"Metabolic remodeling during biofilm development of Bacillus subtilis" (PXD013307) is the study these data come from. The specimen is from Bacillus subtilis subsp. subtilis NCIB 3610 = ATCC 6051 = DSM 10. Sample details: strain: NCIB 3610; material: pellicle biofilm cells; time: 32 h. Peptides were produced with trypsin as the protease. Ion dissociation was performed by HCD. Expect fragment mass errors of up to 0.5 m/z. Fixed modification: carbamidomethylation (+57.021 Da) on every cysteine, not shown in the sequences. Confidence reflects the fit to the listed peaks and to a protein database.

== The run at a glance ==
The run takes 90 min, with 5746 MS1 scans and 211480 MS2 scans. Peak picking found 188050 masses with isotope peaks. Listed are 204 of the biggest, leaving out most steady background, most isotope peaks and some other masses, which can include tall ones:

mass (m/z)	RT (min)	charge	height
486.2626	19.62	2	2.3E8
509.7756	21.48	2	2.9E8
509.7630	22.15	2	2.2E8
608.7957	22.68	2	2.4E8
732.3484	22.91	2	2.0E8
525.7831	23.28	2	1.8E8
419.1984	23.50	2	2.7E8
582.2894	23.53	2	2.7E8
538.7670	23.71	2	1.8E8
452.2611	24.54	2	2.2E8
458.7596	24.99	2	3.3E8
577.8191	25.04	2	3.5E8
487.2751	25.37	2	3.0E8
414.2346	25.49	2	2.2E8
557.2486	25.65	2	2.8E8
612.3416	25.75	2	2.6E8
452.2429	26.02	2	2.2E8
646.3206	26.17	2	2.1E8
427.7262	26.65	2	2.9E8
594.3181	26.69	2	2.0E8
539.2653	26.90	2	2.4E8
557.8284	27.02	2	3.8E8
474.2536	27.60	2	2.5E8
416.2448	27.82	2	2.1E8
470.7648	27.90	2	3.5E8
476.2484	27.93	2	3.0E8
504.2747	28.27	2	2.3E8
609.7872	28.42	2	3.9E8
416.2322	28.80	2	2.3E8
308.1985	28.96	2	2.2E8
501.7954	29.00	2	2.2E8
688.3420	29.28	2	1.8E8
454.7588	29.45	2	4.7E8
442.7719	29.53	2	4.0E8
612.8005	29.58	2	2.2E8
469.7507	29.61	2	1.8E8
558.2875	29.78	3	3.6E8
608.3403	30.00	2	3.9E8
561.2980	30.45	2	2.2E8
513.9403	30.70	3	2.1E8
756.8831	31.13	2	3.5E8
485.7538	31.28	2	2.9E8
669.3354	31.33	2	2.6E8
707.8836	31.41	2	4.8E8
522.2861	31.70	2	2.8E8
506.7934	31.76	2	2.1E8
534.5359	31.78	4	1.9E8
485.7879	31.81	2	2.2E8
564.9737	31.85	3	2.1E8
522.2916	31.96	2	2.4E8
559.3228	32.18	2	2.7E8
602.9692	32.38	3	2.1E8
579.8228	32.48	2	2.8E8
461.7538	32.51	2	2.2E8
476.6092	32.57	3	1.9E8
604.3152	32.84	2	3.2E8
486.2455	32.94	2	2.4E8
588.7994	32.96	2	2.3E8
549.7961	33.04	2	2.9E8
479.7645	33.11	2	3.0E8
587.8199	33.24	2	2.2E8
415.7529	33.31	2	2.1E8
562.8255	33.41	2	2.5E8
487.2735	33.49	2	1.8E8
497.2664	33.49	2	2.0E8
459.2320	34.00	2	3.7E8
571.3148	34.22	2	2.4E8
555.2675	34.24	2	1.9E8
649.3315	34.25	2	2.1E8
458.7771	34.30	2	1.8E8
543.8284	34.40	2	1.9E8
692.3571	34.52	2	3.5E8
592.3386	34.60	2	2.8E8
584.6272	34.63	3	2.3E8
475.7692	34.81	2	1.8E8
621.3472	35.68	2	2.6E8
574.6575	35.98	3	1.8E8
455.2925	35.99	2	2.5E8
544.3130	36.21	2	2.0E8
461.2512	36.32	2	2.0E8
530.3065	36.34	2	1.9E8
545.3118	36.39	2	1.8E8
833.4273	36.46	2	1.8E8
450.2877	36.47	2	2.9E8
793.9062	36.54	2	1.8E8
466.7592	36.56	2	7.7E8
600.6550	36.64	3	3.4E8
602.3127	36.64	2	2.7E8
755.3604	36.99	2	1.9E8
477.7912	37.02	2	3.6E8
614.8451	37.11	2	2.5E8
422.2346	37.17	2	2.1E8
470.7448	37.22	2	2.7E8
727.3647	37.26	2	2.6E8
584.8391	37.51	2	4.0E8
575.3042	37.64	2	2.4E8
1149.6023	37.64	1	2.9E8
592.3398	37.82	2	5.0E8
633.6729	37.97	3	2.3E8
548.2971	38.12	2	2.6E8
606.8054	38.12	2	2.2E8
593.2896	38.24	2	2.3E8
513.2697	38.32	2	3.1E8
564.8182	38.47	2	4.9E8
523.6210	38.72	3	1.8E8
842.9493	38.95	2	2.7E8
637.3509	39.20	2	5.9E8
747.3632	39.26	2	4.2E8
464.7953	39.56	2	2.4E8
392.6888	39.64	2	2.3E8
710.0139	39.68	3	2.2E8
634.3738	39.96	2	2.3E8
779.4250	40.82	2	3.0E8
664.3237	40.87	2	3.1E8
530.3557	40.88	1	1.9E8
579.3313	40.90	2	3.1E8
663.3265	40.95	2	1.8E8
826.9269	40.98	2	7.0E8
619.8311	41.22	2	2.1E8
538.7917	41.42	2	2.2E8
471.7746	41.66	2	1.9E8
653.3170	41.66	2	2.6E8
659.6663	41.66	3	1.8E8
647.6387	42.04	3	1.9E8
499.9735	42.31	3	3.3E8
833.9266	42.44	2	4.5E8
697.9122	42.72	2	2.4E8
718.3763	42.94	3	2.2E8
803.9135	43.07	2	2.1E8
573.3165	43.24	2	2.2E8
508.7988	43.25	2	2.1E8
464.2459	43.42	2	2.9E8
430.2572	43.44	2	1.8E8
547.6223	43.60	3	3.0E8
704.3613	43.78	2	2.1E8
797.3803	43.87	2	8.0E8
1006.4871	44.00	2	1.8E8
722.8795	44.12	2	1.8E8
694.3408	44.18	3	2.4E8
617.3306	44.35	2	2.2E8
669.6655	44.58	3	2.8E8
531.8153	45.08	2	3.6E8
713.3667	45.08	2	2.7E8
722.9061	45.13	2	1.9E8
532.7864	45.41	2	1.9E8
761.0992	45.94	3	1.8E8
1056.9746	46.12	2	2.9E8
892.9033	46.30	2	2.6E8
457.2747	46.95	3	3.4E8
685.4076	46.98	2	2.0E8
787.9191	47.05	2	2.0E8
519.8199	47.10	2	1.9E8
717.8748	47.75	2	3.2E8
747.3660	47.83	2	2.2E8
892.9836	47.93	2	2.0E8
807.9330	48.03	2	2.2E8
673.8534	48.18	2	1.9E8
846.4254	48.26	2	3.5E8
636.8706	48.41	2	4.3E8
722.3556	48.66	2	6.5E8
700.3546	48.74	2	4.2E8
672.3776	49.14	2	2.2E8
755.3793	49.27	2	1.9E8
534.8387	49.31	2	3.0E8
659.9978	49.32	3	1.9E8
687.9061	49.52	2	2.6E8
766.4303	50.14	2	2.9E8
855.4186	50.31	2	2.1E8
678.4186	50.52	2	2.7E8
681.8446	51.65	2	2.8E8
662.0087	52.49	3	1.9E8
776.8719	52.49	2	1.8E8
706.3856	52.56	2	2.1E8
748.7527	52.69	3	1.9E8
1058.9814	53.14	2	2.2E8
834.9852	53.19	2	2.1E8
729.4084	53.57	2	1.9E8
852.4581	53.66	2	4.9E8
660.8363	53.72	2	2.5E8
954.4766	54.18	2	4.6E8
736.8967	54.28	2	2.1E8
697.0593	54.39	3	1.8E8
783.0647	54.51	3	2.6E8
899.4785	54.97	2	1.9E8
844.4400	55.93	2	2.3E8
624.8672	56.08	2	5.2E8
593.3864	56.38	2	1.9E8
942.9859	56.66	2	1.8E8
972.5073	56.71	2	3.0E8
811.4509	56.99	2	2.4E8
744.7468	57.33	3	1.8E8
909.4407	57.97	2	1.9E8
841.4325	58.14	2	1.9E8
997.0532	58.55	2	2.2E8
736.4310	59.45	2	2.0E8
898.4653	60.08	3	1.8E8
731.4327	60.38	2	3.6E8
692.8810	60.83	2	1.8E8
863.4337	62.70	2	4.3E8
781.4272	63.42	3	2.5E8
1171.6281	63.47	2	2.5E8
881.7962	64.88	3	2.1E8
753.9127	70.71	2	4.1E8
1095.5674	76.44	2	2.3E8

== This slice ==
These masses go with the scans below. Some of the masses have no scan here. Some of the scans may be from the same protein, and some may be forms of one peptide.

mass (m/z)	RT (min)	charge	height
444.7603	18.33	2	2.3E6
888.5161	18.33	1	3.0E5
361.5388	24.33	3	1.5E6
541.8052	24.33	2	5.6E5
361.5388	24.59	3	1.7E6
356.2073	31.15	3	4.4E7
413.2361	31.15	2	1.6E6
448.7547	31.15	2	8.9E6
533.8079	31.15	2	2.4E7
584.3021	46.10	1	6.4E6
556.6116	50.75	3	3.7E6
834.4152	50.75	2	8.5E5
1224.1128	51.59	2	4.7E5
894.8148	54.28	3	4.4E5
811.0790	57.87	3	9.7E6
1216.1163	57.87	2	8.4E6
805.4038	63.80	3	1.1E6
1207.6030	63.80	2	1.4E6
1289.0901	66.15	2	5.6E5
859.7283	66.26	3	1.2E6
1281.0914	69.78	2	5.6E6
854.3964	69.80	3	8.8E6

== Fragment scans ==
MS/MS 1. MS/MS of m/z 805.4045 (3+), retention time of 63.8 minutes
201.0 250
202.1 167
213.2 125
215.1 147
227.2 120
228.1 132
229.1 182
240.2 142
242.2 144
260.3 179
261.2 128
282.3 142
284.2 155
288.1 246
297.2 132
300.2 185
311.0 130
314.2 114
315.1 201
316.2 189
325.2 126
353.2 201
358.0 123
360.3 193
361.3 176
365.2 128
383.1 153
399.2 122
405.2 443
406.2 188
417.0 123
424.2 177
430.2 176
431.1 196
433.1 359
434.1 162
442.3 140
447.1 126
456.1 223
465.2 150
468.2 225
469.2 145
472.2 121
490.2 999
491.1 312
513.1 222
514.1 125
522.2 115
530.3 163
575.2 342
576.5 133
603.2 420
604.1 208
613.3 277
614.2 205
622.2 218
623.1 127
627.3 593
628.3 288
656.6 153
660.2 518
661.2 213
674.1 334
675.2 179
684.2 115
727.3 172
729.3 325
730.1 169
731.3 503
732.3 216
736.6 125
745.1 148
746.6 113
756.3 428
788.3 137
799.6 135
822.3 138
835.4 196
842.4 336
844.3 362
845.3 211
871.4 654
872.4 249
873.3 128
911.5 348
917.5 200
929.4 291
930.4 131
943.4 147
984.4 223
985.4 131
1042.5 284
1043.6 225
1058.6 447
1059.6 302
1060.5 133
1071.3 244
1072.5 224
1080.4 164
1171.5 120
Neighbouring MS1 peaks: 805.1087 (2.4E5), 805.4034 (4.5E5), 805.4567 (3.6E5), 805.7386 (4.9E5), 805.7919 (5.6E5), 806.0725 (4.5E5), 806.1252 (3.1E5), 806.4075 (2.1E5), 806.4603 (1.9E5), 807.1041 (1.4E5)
Candidate sequences:
1. (-17.03)-QTGYGIAAPALADMSLDEPEIIR [99%]
Fragment assignments: {"y2": 288.1, "y4": 530.3, "y5": 627.3, "y6": 756.3, "y7": 871.4, "y8": 984.4, "y9": 1071.3, "y15²⁺": 835.4, "b4": 433.1, "b5": 490.2, "b6": 603.2, "b7": 674.1, "b9": 842.4, "precursor-H2O³⁺": 799.6, "b5 13C": 491.1, "b6 13C": 604.1, "y5 13C": 628.3, "b7 13C": 675.2, "y7 13C": 872.4, "y8 13C": 985.4}

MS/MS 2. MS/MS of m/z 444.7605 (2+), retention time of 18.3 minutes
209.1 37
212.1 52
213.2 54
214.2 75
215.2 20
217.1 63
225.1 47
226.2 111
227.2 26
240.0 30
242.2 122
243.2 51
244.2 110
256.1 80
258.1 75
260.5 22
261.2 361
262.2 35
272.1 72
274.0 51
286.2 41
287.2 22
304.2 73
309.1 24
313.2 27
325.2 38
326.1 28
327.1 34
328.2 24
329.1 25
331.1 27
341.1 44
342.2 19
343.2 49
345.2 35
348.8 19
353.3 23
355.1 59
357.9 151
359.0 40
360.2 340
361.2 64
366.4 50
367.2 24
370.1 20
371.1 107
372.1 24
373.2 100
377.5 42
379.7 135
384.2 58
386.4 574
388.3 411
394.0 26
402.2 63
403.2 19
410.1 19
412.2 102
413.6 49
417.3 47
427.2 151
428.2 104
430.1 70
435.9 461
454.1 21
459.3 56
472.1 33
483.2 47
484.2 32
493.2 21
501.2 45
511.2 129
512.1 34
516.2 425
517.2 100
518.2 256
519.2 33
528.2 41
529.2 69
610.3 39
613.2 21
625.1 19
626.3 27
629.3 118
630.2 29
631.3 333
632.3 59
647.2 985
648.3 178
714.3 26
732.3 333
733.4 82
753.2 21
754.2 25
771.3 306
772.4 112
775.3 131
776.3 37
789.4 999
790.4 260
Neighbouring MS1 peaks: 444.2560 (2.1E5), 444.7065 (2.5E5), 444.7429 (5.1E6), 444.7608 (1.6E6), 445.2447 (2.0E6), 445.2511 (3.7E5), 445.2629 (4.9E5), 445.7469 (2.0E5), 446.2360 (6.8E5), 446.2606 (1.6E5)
Candidate sequences:
1. LKETLER [90%]
Fragment assignments: {"y3": 417.3, "y4": 518.2, "y5": 647.2, "y6": 775.3, "y6²⁺": 388.3, "b2": 242.2, "b3": 371.1, "b4": 472.1, "b6": 714.3, "y4-NH3": 501.2, "y5-H2O": 629.3, "b2-NH3": 225.1, "a2": 214.2, "a3": 343.2, "precursor-H2O²⁺": 435.9, "b3 13C": 372.1, "y4 13C": 519.2, "y5 13C": 648.3, "y6 13C": 776.3}

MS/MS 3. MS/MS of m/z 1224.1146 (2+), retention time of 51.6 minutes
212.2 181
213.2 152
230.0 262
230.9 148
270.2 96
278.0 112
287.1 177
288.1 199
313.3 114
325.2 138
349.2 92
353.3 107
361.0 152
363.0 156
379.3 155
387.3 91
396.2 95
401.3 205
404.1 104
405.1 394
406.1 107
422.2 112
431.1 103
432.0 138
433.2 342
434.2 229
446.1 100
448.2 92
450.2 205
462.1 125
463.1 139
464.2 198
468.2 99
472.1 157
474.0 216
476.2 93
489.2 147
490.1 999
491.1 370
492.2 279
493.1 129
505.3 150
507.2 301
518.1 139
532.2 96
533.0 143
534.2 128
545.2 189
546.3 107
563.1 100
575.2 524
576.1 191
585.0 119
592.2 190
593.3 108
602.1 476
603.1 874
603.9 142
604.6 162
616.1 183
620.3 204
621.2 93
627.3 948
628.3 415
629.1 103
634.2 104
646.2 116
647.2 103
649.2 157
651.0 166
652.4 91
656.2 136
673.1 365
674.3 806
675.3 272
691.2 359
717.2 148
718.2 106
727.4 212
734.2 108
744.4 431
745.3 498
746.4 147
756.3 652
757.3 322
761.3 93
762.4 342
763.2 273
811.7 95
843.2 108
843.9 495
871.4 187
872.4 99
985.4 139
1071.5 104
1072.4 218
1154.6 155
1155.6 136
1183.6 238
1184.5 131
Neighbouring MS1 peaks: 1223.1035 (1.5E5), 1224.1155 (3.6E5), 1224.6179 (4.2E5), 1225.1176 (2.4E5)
Compared with scan 1, the neutral mass is about 33.02 Da heavier. Shared peaks include that scan's y2, y5, y6, y7 and y9.
Candidate sequences:
1. QTGYGIAAPALADM(+15.99)SLDEPEIIR [99%]
Fragment assignments: {"y2": 288.1, "y3": 401.3, "y5": 627.3, "y6": 756.3, "y7": 871.4, "y9": 1071.5, "b2": 230.0, "b3": 287.1, "b4": 450.2, "b5": 507.2, "b6": 620.3, "b7": 691.2, "b8": 762.4, "b4-NH3": 433.2, "b5-H2O": 489.2, "b5-NH3": 490.1, "b6-NH3": 603.1, "b7-NH3": 674.3, "b8-H2O": 744.4, "b8-NH3": 745.3, "a4": 422.2, "a6": 592.2, "b5-NH3 13C": 491.1, "b6 13C": 621.2, "y5 13C": 628.3, "b7-NH3 13C": 675.3, "b8-NH3 13C": 746.4, "y6 13C": 757.3, "y7 13C": 872.4}

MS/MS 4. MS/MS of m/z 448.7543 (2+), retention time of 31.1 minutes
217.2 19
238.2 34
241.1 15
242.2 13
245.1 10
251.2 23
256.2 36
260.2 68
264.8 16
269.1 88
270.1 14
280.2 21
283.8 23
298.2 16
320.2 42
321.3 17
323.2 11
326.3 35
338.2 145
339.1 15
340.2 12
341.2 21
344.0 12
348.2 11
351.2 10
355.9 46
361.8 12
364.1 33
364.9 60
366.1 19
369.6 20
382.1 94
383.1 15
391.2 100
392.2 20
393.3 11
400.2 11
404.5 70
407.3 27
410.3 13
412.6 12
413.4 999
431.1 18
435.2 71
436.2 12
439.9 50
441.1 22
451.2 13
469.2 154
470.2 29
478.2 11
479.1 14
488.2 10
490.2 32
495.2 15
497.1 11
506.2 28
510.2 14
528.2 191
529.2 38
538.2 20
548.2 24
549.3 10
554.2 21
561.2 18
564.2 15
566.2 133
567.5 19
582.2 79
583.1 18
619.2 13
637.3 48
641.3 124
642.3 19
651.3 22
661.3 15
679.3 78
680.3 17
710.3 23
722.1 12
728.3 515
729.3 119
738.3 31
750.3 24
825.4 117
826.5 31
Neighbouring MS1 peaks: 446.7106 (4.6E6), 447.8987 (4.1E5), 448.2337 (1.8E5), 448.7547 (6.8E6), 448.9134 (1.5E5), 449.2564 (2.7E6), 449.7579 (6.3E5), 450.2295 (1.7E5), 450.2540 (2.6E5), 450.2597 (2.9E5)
Candidate sequences:
1. APSIHMIK [99%]
Fragment assignments: {"y2": 260.2, "y3": 391.2, "y4": 528.2, "y5": 641.3, "y6": 728.3, "y7": 825.4, "y7²⁺": 413.4, "b3": 256.2, "b5": 506.2, "b6": 637.3, "b7": 750.3, "y6-H2O": 710.3, "b3-H2O": 238.2, "y3 13C": 392.2, "y4 13C": 529.2, "y5 13C": 642.3, "y6 13C": 729.3, "y7 13C": 826.5}

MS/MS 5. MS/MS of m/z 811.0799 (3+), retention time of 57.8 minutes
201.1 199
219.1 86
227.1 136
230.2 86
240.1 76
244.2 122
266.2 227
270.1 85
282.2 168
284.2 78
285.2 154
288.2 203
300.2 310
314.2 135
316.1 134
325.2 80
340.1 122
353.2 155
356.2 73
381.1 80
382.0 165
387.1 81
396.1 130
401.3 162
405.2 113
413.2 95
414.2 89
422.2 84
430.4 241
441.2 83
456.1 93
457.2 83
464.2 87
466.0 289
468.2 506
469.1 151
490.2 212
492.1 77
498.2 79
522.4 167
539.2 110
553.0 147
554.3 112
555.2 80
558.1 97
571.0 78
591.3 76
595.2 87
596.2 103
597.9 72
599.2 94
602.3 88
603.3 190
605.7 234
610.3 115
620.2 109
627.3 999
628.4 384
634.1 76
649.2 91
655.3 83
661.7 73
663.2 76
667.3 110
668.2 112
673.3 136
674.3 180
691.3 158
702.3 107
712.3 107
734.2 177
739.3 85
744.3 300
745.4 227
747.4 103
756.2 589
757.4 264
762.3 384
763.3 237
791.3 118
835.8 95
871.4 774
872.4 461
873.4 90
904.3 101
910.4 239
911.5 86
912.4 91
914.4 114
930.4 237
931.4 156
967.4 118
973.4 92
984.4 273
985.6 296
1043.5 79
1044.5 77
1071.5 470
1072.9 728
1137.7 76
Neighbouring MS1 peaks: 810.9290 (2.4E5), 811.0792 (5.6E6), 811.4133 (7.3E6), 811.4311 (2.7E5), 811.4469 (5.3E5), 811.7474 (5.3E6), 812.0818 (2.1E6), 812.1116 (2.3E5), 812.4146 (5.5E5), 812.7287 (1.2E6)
Relative to scan 3, this peptide measures about 16.00 Da lighter. The peaks in common include scan 3's b7, b8, y2, y3, y5, y6, y7 and y9.
Candidate sequences:
1. QTGYGIAAPALADMSLDEPEIIR [99%]
Fragment assignments: {"y2": 288.2, "y3": 401.3, "y5": 627.3, "y5²⁺": 314.2, "y6": 756.2, "y7": 871.4, "y8": 984.4, "y9": 1071.5, "y15²⁺": 835.8, "b6": 620.2, "b7": 691.3, "b8": 762.3, "b10": 930.4, "b11": 1043.5, "b11²⁺": 522.4, "y2-H2O": 270.1, "y5-NH3": 610.3, "y6-NH3": 739.3, "b7-H2O": 673.3, "b8-H2O": 744.3, "b10-H2O": 912.4, "a4": 422.2, "y20²⁺ or b21²⁺": 1072.9, "y5 13C": 628.4, "y6 13C": 757.4, "b8 13C": 763.3, "y7 13C": 872.4, "b10 13C": 931.4}

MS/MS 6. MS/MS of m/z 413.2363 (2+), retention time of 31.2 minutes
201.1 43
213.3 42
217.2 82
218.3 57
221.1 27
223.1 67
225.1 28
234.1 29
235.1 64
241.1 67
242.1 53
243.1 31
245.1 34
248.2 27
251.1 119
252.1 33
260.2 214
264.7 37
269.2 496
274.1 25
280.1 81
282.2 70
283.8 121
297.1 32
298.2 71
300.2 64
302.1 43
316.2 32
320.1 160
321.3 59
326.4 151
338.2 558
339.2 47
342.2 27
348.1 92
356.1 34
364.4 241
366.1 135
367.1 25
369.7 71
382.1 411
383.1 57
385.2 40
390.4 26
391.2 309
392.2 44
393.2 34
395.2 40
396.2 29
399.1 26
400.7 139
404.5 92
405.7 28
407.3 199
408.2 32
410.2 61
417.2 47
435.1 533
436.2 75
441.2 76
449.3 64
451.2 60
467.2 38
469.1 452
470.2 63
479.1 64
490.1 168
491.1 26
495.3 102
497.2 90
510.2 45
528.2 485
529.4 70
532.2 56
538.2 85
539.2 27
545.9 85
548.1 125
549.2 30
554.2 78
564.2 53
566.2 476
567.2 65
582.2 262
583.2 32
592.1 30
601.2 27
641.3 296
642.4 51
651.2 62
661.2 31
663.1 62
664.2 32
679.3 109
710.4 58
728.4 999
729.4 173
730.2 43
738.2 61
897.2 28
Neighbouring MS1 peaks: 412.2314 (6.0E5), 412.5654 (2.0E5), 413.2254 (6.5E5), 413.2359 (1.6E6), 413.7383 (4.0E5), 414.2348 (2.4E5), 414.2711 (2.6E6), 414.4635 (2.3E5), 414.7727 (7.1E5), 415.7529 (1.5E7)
Against scan 4, the neutral mass is about 71.04 Da lighter. The two peak together, so the shorter may have broken off the longer in the ion source. The peaks in common include scan 4's y2, y3, y4, y5 and y6. Moved by the same mass: scan 4's b5 to 435.1 (b4 here), b6 to 566.2 (b5 here), b7 to 679.3 (b6 here).
Candidate sequences:
1. PSIHMIK [99%]
Fragment assignments: {"y2": 260.2, "y3": 391.2, "y4": 528.2, "y5": 641.3, "y6": 728.4, "b3": 298.2, "b4": 435.1, "b5": 566.2, "b5²⁺": 283.8, "b6": 679.3, "y6-H2O": 710.4, "b3-H2O": 280.1, "b4-H2O": 417.2, "b5-H2O": 548.1, "precursor-H2O²⁺": 404.5, "y3 13C": 392.2, "b4 13C": 436.2, "y4 13C": 529.4, "b5-H2O 13C": 549.2, "b5 13C": 567.2, "y5 13C": 642.4, "y6 13C": 729.4}

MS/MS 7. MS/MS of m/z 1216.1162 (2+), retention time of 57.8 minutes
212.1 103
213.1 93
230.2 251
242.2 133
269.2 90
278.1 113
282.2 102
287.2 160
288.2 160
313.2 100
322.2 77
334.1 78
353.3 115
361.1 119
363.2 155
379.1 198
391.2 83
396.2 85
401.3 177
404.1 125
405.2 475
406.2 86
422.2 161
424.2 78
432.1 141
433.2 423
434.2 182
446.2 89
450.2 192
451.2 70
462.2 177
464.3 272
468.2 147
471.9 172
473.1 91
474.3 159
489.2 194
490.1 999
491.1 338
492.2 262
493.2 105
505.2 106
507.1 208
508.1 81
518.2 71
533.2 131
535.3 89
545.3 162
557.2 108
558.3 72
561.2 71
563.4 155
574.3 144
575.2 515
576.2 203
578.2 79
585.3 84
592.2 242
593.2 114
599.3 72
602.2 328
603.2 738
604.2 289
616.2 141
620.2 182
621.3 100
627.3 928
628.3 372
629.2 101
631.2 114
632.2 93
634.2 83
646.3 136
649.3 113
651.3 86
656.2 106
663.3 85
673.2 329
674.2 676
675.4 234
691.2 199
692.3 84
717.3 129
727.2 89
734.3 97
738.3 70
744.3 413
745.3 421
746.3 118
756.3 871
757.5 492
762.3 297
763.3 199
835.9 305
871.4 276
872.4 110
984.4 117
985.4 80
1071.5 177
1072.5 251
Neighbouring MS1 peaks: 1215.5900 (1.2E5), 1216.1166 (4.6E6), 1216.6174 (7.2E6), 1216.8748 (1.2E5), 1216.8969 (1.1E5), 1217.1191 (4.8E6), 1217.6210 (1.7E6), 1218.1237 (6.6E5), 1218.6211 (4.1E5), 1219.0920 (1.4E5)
The same neutral mass as scan 5, at another charge and at about the same time. Recurring here: scan 5's b8, y3, y5, y6, y7, y8, y9 and y15²⁺.
Candidate sequences:
1. QTGYGIAAPALADMSLDEPEIIR [99%]
Fragment assignments: {"y3": 401.3, "y5": 627.3, "y6": 756.3, "y7": 871.4, "y8": 984.4, "y9": 1071.5, "y15²⁺": 835.9, "b2": 230.2, "b3": 287.2, "b4": 450.2, "b5": 507.1, "b6": 620.2, "b7": 691.2, "b8": 762.3, "y6-H2O": 738.3, "b2-H2O": 212.1, "b4-H2O": 432.1, "b4-NH3": 433.2, "b5-H2O": 489.2, "b5-NH3": 490.1, "b6-H2O": 602.2, "b6-NH3": 603.2, "b7-H2O": 673.2, "b7-NH3": 674.2, "b8-H2O": 744.3, "b8-NH3": 745.3, "a7": 663.3, "a8": 734.3, "b4 13C": 451.2, "b5-NH3 13C": 491.1, "b5 13C": 508.1, "b6-NH3 13C": 604.2, "y5 13C": 628.3, "b7-NH3 13C": 675.4, "b7 13C": 692.3, "b8-NH3 13C": 746.3, "y6 13C": 757.5, "y7 13C": 872.4, "y8 13C": 985.4}

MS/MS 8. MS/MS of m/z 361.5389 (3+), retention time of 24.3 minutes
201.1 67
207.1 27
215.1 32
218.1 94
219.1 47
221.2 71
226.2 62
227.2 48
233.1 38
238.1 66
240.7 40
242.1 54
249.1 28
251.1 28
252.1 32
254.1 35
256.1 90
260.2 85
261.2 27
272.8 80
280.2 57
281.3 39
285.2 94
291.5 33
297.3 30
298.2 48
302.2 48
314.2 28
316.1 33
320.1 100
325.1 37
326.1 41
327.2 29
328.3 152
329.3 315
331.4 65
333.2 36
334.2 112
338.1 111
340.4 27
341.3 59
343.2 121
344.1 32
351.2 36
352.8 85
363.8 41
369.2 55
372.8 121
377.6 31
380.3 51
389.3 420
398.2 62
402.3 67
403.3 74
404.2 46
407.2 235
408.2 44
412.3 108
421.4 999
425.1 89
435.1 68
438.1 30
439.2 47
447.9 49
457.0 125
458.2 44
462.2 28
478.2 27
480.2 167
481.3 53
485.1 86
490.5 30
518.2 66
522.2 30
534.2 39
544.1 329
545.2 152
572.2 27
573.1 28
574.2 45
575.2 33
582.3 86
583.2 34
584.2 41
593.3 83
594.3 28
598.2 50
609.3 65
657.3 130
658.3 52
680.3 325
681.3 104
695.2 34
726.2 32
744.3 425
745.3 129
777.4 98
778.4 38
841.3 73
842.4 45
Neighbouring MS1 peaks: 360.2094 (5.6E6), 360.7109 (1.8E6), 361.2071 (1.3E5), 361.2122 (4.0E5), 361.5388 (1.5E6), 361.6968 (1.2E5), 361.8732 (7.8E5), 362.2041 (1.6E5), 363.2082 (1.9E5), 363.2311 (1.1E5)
Candidate sequences:
1. AVAPSIHM(+15.99)IK [99%]
Fragment assignments: {"y2": 260.2, "y3": 407.2, "y4": 544.1, "y4²⁺": 272.8, "y5": 657.3, "y5²⁺": 329.3, "y6": 744.3, "y6²⁺": 372.8, "y7": 841.3, "y7²⁺": 421.4, "y8²⁺": 457.0, "b8²⁺ or y7-H2O²⁺": 412.3, "y4 13C": 545.2, "y6 13C": 745.3, "y7 13C": 842.4}

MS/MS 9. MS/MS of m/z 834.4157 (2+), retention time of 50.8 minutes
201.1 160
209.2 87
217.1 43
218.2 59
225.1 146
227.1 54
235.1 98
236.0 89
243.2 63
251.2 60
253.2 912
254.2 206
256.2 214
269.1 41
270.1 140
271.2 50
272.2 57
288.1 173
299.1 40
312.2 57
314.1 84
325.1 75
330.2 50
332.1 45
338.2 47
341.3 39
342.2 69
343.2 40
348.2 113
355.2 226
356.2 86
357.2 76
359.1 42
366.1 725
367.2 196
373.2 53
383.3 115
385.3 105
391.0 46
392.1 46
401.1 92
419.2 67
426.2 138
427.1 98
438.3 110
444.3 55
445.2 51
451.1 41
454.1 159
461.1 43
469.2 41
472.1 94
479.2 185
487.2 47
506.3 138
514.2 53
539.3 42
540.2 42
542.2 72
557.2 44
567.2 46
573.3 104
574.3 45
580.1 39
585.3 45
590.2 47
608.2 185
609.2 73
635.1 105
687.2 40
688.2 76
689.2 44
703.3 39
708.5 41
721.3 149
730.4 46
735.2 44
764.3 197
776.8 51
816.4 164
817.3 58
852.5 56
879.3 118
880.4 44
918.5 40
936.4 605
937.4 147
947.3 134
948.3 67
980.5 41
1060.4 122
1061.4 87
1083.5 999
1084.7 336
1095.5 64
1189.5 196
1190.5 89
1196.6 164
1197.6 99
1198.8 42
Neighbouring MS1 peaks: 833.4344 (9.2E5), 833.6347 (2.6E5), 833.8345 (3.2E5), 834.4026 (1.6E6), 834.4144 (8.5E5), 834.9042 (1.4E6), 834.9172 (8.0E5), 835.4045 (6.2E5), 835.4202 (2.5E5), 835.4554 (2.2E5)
Candidate sequences:
1. DHLLELMQDFAHAK [99%]
Fragment assignments: {"y2": 218.2, "y3": 355.2, "y4": 426.2, "y5": 573.3, "y6": 688.2, "y7": 816.4, "y8": 947.3, "y9": 1060.4, "y10": 1189.5, "y13²⁺": 776.8, "b2": 253.2, "b3": 366.1, "b4": 479.2, "b5": 608.2, "b6": 721.3, "b7": 852.5, "b8": 980.5, "b9": 1095.5, "y2-NH3": 201.1, "b2-H2O": 235.1, "b3-H2O": 348.2, "b4-H2O": 461.1, "b5-H2O": 590.2, "b6-H2O": 703.3, "a2": 225.1, "b3 13C": 367.2, "y5 13C": 574.3, "b5 13C": 609.2, "y6 13C": 689.2, "y7 13C": 817.3, "y8 13C": 948.3, "y9 13C": 1061.4, "y10 13C": 1190.5}

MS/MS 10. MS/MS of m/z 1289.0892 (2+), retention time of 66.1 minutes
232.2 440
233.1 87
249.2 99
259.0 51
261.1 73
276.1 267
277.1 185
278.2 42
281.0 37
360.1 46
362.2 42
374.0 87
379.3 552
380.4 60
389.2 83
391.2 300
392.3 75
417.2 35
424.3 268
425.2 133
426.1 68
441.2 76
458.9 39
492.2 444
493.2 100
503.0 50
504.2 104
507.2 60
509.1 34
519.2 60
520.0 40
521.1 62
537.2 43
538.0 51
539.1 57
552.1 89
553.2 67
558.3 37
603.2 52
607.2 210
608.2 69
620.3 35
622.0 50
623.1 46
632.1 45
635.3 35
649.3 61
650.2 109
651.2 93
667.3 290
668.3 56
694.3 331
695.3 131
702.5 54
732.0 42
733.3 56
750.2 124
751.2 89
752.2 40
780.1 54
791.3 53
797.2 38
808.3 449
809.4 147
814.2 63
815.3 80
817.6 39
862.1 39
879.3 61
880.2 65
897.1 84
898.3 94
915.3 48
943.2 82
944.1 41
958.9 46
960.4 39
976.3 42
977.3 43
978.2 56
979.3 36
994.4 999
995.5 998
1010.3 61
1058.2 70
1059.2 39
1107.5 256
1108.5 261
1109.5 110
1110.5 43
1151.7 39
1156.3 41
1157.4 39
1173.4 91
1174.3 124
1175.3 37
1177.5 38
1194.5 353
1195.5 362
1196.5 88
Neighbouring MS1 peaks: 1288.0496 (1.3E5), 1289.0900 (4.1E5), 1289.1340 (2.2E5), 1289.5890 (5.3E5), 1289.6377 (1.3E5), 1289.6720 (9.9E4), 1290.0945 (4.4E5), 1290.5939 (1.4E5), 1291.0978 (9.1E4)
Candidate sequences:
1. YLM(+15.99)QDFEDDPLSIWNSDIFGR [99%]
Fragment assignments: {"y2": 232.2, "y3": 379.3, "y4": 492.2, "y5": 607.2, "y6": 694.3, "y7": 808.3, "y8": 994.4, "y9": 1107.5, "y10": 1194.5, "b3": 424.3, "b4": 552.1, "b5": 667.3, "b6": 814.2, "b7": 943.2, "b8": 1058.2, "b9": 1173.4, "y3-NH3": 362.2, "y10-NH3": 1177.5, "b2-H2O": 259.0, "b5-H2O": 649.3, "b5-NH3": 650.2, "b6-NH3": 797.2, "b9-NH3": 1156.3, "a2": 249.2, "a7": 915.3, "y3 13C": 380.4, "y4 13C": 493.2, "y5 13C": 608.2, "b5 13C": 668.3, "y6 13C": 695.3, "y7 13C": 809.4, "b7 13C": 944.1, "b8 13C": 1059.2}

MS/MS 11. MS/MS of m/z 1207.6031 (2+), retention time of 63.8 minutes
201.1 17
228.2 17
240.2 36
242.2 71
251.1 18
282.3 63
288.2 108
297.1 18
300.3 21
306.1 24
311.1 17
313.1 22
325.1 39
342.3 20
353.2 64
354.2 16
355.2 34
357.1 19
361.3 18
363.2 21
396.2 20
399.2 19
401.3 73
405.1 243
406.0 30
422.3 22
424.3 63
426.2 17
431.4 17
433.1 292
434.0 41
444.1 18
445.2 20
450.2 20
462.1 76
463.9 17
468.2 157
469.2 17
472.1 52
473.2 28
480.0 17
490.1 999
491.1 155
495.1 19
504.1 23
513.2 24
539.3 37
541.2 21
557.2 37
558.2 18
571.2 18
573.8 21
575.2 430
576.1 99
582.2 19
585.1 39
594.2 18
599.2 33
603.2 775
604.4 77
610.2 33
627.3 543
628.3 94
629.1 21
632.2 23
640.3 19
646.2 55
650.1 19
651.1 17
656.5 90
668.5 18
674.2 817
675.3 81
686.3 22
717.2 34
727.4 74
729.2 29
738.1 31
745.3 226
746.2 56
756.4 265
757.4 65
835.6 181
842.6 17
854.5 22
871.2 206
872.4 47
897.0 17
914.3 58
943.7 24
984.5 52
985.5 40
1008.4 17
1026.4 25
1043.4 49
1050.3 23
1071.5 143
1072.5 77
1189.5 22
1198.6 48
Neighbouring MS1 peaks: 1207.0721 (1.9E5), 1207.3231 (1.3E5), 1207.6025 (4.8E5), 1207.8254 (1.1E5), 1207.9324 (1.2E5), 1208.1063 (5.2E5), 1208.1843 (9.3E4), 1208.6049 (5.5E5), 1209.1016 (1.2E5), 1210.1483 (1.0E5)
Same neutral mass as scan 1, in a different charge state and at about the same time. The peaks in common include scan 1's b6, b7, y2, y5, y6, y8, y9 and y15²⁺.
Candidate sequences:
1. (-17.03)-QTGYGIAAPALADMSLDEPEIIR [99%]
Fragment assignments: {"y2": 288.2, "y3": 401.3, "y5": 627.3, "y6": 756.4, "y8": 984.5, "y9": 1071.5, "y15²⁺": 835.6, "b4": 433.1, "b5": 490.1, "b6": 603.2, "b7": 674.2, "b8": 745.3, "b11": 1026.4, "y4-NH3": 513.2, "b5-H2O": 472.1, "b6-H2O": 585.1, "b8-H2O": 727.4, "a4": 405.1, "a5": 462.1, "a6": 575.2, "a7": 646.2, "a8": 717.2, "y16²⁺ or y7": 871.2, "precursor-H2O²⁺": 1198.6, "b4 13C": 434.0, "b5 13C": 491.1, "b6 13C": 604.4, "y5 13C": 628.3, "b7 13C": 675.3, "b8 13C": 746.2, "y6 13C": 757.4, "y8 13C": 985.5, "y9 13C": 1072.5}

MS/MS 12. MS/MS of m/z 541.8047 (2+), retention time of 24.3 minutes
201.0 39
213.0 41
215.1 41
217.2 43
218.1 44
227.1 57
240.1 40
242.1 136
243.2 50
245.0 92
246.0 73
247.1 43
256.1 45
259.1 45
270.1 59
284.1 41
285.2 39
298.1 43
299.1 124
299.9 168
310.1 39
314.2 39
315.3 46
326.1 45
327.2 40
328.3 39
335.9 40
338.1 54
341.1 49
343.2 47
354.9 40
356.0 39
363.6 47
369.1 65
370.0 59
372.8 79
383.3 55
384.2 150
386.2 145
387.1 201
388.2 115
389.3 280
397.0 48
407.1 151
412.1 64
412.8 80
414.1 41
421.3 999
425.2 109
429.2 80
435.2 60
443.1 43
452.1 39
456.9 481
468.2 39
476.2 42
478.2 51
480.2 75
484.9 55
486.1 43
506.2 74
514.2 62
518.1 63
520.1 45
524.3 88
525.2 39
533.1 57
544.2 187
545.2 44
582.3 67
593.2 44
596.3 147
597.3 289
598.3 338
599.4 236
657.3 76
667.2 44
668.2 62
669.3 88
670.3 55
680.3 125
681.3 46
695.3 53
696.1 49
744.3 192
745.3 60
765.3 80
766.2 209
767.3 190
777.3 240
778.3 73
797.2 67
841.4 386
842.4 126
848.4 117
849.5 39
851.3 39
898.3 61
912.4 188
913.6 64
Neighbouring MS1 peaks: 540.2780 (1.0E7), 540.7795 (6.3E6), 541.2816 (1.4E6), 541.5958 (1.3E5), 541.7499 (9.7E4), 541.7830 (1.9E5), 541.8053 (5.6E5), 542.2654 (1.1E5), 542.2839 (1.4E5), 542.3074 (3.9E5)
The same neutral mass as scan 8, at another charge and at about the same time. Shared peaks include scan 8's y3, y4, y5, y6, y7, y7²⁺ and y8²⁺.
Candidate sequences:
1. AVAPSIHM(+15.99)IK [99%]
Fragment assignments: {"y3": 407.1, "y4": 544.2, "y5": 657.3, "y6": 744.3, "y7": 841.4, "y7²⁺": 421.3, "y8": 912.4, "y8²⁺": 456.9, "b3": 242.1, "y4 13C": 545.2, "y6 13C": 745.3, "y7 13C": 842.4, "y8 13C": 913.6}

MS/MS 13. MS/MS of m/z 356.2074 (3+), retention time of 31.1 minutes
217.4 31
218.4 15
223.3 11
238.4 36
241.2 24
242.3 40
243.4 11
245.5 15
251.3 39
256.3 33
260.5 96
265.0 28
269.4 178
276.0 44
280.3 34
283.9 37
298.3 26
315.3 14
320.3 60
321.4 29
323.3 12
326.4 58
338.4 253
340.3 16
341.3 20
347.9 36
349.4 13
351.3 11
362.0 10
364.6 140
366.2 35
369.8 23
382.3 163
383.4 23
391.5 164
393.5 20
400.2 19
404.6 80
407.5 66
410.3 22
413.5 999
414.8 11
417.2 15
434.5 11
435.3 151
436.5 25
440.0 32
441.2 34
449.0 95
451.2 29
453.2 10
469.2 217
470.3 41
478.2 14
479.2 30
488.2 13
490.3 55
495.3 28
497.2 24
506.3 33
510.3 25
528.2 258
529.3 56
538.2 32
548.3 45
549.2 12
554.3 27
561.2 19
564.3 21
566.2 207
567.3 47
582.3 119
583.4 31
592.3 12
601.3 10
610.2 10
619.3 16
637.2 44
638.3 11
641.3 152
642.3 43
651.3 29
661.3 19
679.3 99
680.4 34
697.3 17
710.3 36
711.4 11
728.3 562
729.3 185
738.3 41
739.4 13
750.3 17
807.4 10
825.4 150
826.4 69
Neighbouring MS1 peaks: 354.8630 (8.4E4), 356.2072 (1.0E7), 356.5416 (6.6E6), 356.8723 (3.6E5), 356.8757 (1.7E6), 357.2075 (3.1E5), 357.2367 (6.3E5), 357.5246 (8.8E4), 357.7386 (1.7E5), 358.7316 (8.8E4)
Relative to scan 12, this peptide measures about 15.99 Da lighter. Moved by the same mass, divided by the ion's charge: that scan's y4 to 528.2, y5 to 641.3, y6 to 728.3, y7 to 825.4, y7²⁺ to 413.5.
Candidate sequences:
1. AVAPSIHMIK [99%]
Fragment assignments: {"y4": 528.2, "y5": 641.3, "y6": 728.3, "y6²⁺": 364.6, "y7": 825.4, "y7²⁺": 413.5, "y8²⁺": 449.0, "y4 13C": 529.3, "y5 13C": 642.3, "y6 13C": 729.3, "y7 13C": 826.4}

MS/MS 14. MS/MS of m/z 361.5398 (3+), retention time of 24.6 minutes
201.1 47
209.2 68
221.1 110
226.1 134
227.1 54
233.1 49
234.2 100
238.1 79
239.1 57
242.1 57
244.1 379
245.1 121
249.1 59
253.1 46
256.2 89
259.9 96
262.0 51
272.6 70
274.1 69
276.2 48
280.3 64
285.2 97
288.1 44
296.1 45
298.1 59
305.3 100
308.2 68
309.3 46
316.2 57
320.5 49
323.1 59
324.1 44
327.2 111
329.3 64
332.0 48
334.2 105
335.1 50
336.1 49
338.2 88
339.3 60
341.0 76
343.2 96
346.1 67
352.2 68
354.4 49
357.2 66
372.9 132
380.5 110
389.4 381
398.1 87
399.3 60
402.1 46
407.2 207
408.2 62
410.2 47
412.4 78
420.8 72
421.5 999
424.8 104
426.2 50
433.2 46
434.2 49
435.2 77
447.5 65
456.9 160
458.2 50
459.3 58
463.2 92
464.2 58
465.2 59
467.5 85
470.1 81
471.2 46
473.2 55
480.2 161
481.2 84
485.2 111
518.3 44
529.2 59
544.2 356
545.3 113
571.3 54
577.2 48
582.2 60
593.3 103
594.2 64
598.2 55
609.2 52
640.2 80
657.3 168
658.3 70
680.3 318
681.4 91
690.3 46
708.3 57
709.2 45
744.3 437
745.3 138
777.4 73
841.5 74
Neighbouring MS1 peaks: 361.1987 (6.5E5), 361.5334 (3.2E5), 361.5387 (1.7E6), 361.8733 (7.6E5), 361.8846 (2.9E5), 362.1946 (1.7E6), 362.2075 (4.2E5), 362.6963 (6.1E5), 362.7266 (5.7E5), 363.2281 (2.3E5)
Same precursor as scan 8 and at about the same time. Recurring here: scan 8's y3, y4, y5, y6, y6²⁺, y7, y7²⁺ and y8²⁺.
Candidate sequences:
1. AVAPSIHM(+15.99)IK [99%]
Fragment assignments: {"y2": 259.9, "y3": 407.2, "y4": 544.2, "y5": 657.3, "y6": 744.3, "y6²⁺": 372.9, "y7": 841.5, "y7²⁺": 421.5, "y8²⁺": 456.9, "b5": 426.2, "y3 13C": 408.2, "y4 13C": 545.3, "y6 13C": 745.3}

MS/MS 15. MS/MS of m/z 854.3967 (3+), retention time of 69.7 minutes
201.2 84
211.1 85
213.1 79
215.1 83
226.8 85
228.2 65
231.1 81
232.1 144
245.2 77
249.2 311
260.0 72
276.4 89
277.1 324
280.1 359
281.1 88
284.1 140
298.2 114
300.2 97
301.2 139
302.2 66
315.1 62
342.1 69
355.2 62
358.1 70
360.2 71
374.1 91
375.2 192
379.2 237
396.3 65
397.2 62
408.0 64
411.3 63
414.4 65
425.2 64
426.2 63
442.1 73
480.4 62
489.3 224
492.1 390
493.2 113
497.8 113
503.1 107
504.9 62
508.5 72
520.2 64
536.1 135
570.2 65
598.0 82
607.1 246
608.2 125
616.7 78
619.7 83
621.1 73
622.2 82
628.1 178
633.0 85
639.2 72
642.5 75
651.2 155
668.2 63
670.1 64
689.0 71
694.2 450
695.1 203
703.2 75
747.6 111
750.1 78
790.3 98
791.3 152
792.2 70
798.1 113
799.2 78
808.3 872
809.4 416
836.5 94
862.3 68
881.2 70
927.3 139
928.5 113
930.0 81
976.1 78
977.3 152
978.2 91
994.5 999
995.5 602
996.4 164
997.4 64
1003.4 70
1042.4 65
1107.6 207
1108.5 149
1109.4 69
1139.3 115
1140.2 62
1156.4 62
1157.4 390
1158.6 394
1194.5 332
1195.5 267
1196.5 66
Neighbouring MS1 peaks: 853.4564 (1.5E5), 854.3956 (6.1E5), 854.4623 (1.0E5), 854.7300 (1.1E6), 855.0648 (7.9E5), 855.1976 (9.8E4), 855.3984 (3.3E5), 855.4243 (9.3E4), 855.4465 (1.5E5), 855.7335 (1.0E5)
Compared with scan 10, the neutral mass is about 16.00 Da lighter. Recurring here: that scan's y3, y4, y5, y6, y7, y8, y9 and y10. Shifted by that mass: scan 10's b3 to 408.0, b4 to 536.1, b5 to 651.2, b6 to 798.1, b7 to 927.3.
Candidate sequences:
1. YLMQDFEDDPLSIWNSDIFGR [99%]
Fragment assignments: {"y2": 232.1, "y3": 379.2, "y4": 492.1, "y5": 607.1, "y6": 694.2, "y7": 808.3, "y8": 994.5, "y8²⁺": 497.8, "y9": 1107.6, "y10": 1194.5, "y10²⁺": 598.0, "b2": 277.1, "b3": 408.0, "b4": 536.1, "b5": 651.2, "b6": 798.1, "b7": 927.3, "b8": 1042.4, "b9": 1157.4, "b10²⁺": 628.1, "y2-NH3": 215.1, "y7-H2O": 790.3, "y7-NH3": 791.3, "b9-H2O": 1139.3, "a2": 249.2, "y4 13C": 493.2, "y5 13C": 608.2, "y6 13C": 695.1, "y7-NH3 13C": 792.2, "y7 13C": 809.4, "y8 13C": 995.5, "y9 13C": 1108.5, "b9-H2O 13C": 1140.2, "y10 13C": 1195.5}

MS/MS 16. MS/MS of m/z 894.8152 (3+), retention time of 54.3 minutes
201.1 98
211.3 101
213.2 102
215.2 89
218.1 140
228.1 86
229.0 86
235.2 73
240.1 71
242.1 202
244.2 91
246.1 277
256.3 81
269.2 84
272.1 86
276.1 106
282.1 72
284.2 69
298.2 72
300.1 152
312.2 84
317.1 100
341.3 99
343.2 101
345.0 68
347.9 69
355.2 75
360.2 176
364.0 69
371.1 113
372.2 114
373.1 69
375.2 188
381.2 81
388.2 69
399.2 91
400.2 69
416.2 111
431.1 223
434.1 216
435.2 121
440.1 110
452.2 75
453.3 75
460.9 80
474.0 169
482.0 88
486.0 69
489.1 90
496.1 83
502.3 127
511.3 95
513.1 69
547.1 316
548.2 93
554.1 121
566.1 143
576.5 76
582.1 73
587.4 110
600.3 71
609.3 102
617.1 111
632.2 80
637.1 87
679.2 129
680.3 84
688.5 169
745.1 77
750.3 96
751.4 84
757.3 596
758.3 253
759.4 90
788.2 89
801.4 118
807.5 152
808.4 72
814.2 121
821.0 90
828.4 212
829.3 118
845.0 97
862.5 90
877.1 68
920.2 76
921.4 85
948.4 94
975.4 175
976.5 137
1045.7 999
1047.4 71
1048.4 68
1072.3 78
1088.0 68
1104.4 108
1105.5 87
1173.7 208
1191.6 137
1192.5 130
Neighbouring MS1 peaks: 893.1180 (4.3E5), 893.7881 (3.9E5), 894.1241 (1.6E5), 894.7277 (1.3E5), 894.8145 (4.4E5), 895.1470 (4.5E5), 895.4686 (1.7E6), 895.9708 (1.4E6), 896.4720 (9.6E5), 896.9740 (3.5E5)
Candidate sequences:
1. AVAPSIHMIKVDVESEFAPIIGTEK with an M+1 precursor [99%]
Fragment assignments: {"y2": 276.1, "y4": 434.1, "y5": 547.1, "y7": 757.3, "y8": 828.4, "y9": 975.4, "y10": 1104.4, "y11": 1191.6, "b3": 242.1, "b8": 807.5, "b9": 920.2, "b9²⁺": 460.9, "y5 13C": 548.2, "y7 13C": 758.3, "b8 13C": 808.4, "y8 13C": 829.3, "y9 13C": 976.5, "y10 13C": 1105.5, "y11 13C": 1192.5}

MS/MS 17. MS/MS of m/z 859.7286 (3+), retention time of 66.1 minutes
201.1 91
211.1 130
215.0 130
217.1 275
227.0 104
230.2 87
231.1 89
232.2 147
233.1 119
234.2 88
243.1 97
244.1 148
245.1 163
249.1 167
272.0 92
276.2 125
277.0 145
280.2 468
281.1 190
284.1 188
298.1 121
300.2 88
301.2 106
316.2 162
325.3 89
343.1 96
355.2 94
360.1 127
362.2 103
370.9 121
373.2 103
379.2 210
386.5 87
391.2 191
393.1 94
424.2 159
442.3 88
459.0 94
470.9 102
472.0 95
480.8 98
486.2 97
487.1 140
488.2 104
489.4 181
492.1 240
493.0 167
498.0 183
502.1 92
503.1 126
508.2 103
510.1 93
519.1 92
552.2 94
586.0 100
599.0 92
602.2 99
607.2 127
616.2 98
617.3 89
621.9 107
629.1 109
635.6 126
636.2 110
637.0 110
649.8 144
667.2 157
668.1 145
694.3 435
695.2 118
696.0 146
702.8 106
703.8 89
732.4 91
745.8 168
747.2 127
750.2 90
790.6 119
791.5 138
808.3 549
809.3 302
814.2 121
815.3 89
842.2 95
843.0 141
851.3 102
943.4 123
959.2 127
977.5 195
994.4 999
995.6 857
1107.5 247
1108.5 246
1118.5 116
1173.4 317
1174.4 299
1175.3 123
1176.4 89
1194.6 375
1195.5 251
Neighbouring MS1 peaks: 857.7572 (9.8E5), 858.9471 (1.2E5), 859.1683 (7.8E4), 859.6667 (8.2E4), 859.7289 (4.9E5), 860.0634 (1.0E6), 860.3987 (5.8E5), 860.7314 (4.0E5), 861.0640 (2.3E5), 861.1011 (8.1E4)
The same neutral mass as scan 10, at another charge and at about the same time. The peaks in common include that scan's y3, y4, y5, y6, y7, y8, y9 and y10.
Candidate sequences:
1. YLM(+15.99)QDFEDDPLSIWNSDIFGR [99%]
Fragment assignments: {"y2": 232.2, "y3": 379.2, "y4": 492.1, "y5": 607.2, "y6": 694.3, "y7": 808.3, "y8": 994.4, "y9": 1107.5, "y10": 1194.6, "y12²⁺": 702.8, "b2": 277.0, "b3": 424.2, "b4": 552.2, "b5": 667.2, "b6": 814.2, "y2-NH3": 215.0, "a2": 249.1, "b9 or b19²⁺": 1173.4, "y6 13C": 695.2, "y7 13C": 809.3, "y10 13C": 1195.5}

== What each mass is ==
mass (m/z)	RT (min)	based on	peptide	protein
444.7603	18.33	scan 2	LKETLER	spoIVA
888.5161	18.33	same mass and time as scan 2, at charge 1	LKETLER	spoIVA
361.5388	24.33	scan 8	AVAPSIHM(+15.99)IK	spoIVA
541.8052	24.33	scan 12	AVAPSIHM(+15.99)IK	spoIVA
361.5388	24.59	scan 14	AVAPSIHM(+15.99)IK	spoIVA
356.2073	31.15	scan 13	AVAPSIHMIK	spoIVA
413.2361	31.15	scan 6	PSIHMIK	spoIVA
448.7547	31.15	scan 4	APSIHMIK	spoIVA
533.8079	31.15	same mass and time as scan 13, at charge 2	AVAPSIHMIK	spoIVA
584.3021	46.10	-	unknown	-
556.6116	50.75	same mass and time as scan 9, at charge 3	DHLLELMQDFAHAK	spoIVA
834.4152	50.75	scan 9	DHLLELMQDFAHAK	spoIVA
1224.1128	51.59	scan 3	QTGYGIAAPALADM(+15.99)SLDEPEIIR	spoIVA
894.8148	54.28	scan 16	AVAPSIHMIKVDVESEFAPIIGTEK with an M+1 precursor	spoIVA
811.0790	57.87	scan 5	QTGYGIAAPALADMSLDEPEIIR	spoIVA
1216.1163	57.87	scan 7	QTGYGIAAPALADMSLDEPEIIR	spoIVA
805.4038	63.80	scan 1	(-17.03)-QTGYGIAAPALADMSLDEPEIIR	spoIVA
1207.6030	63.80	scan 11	(-17.03)-QTGYGIAAPALADMSLDEPEIIR	spoIVA
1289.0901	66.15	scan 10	YLM(+15.99)QDFEDDPLSIWNSDIFGR	spoIVA
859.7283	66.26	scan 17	YLM(+15.99)QDFEDDPLSIWNSDIFGR	spoIVA
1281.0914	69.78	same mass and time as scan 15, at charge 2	YLMQDFEDDPLSIWNSDIFGR	spoIVA
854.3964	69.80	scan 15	YLMQDFEDDPLSIWNSDIFGR	spoIVA

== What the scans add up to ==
- Scans 1, 2, 3, 4, 5, 6, 7, 8, 9, 10, 11, 12, 13, 14, 15, 16 and 17: 8 peptides of Stage IV sporulation protein A (spoIVA, P35149). These scans cover residues 334-347, 362-384, 395-419, 427-447 and 472-478 of its 492 residues.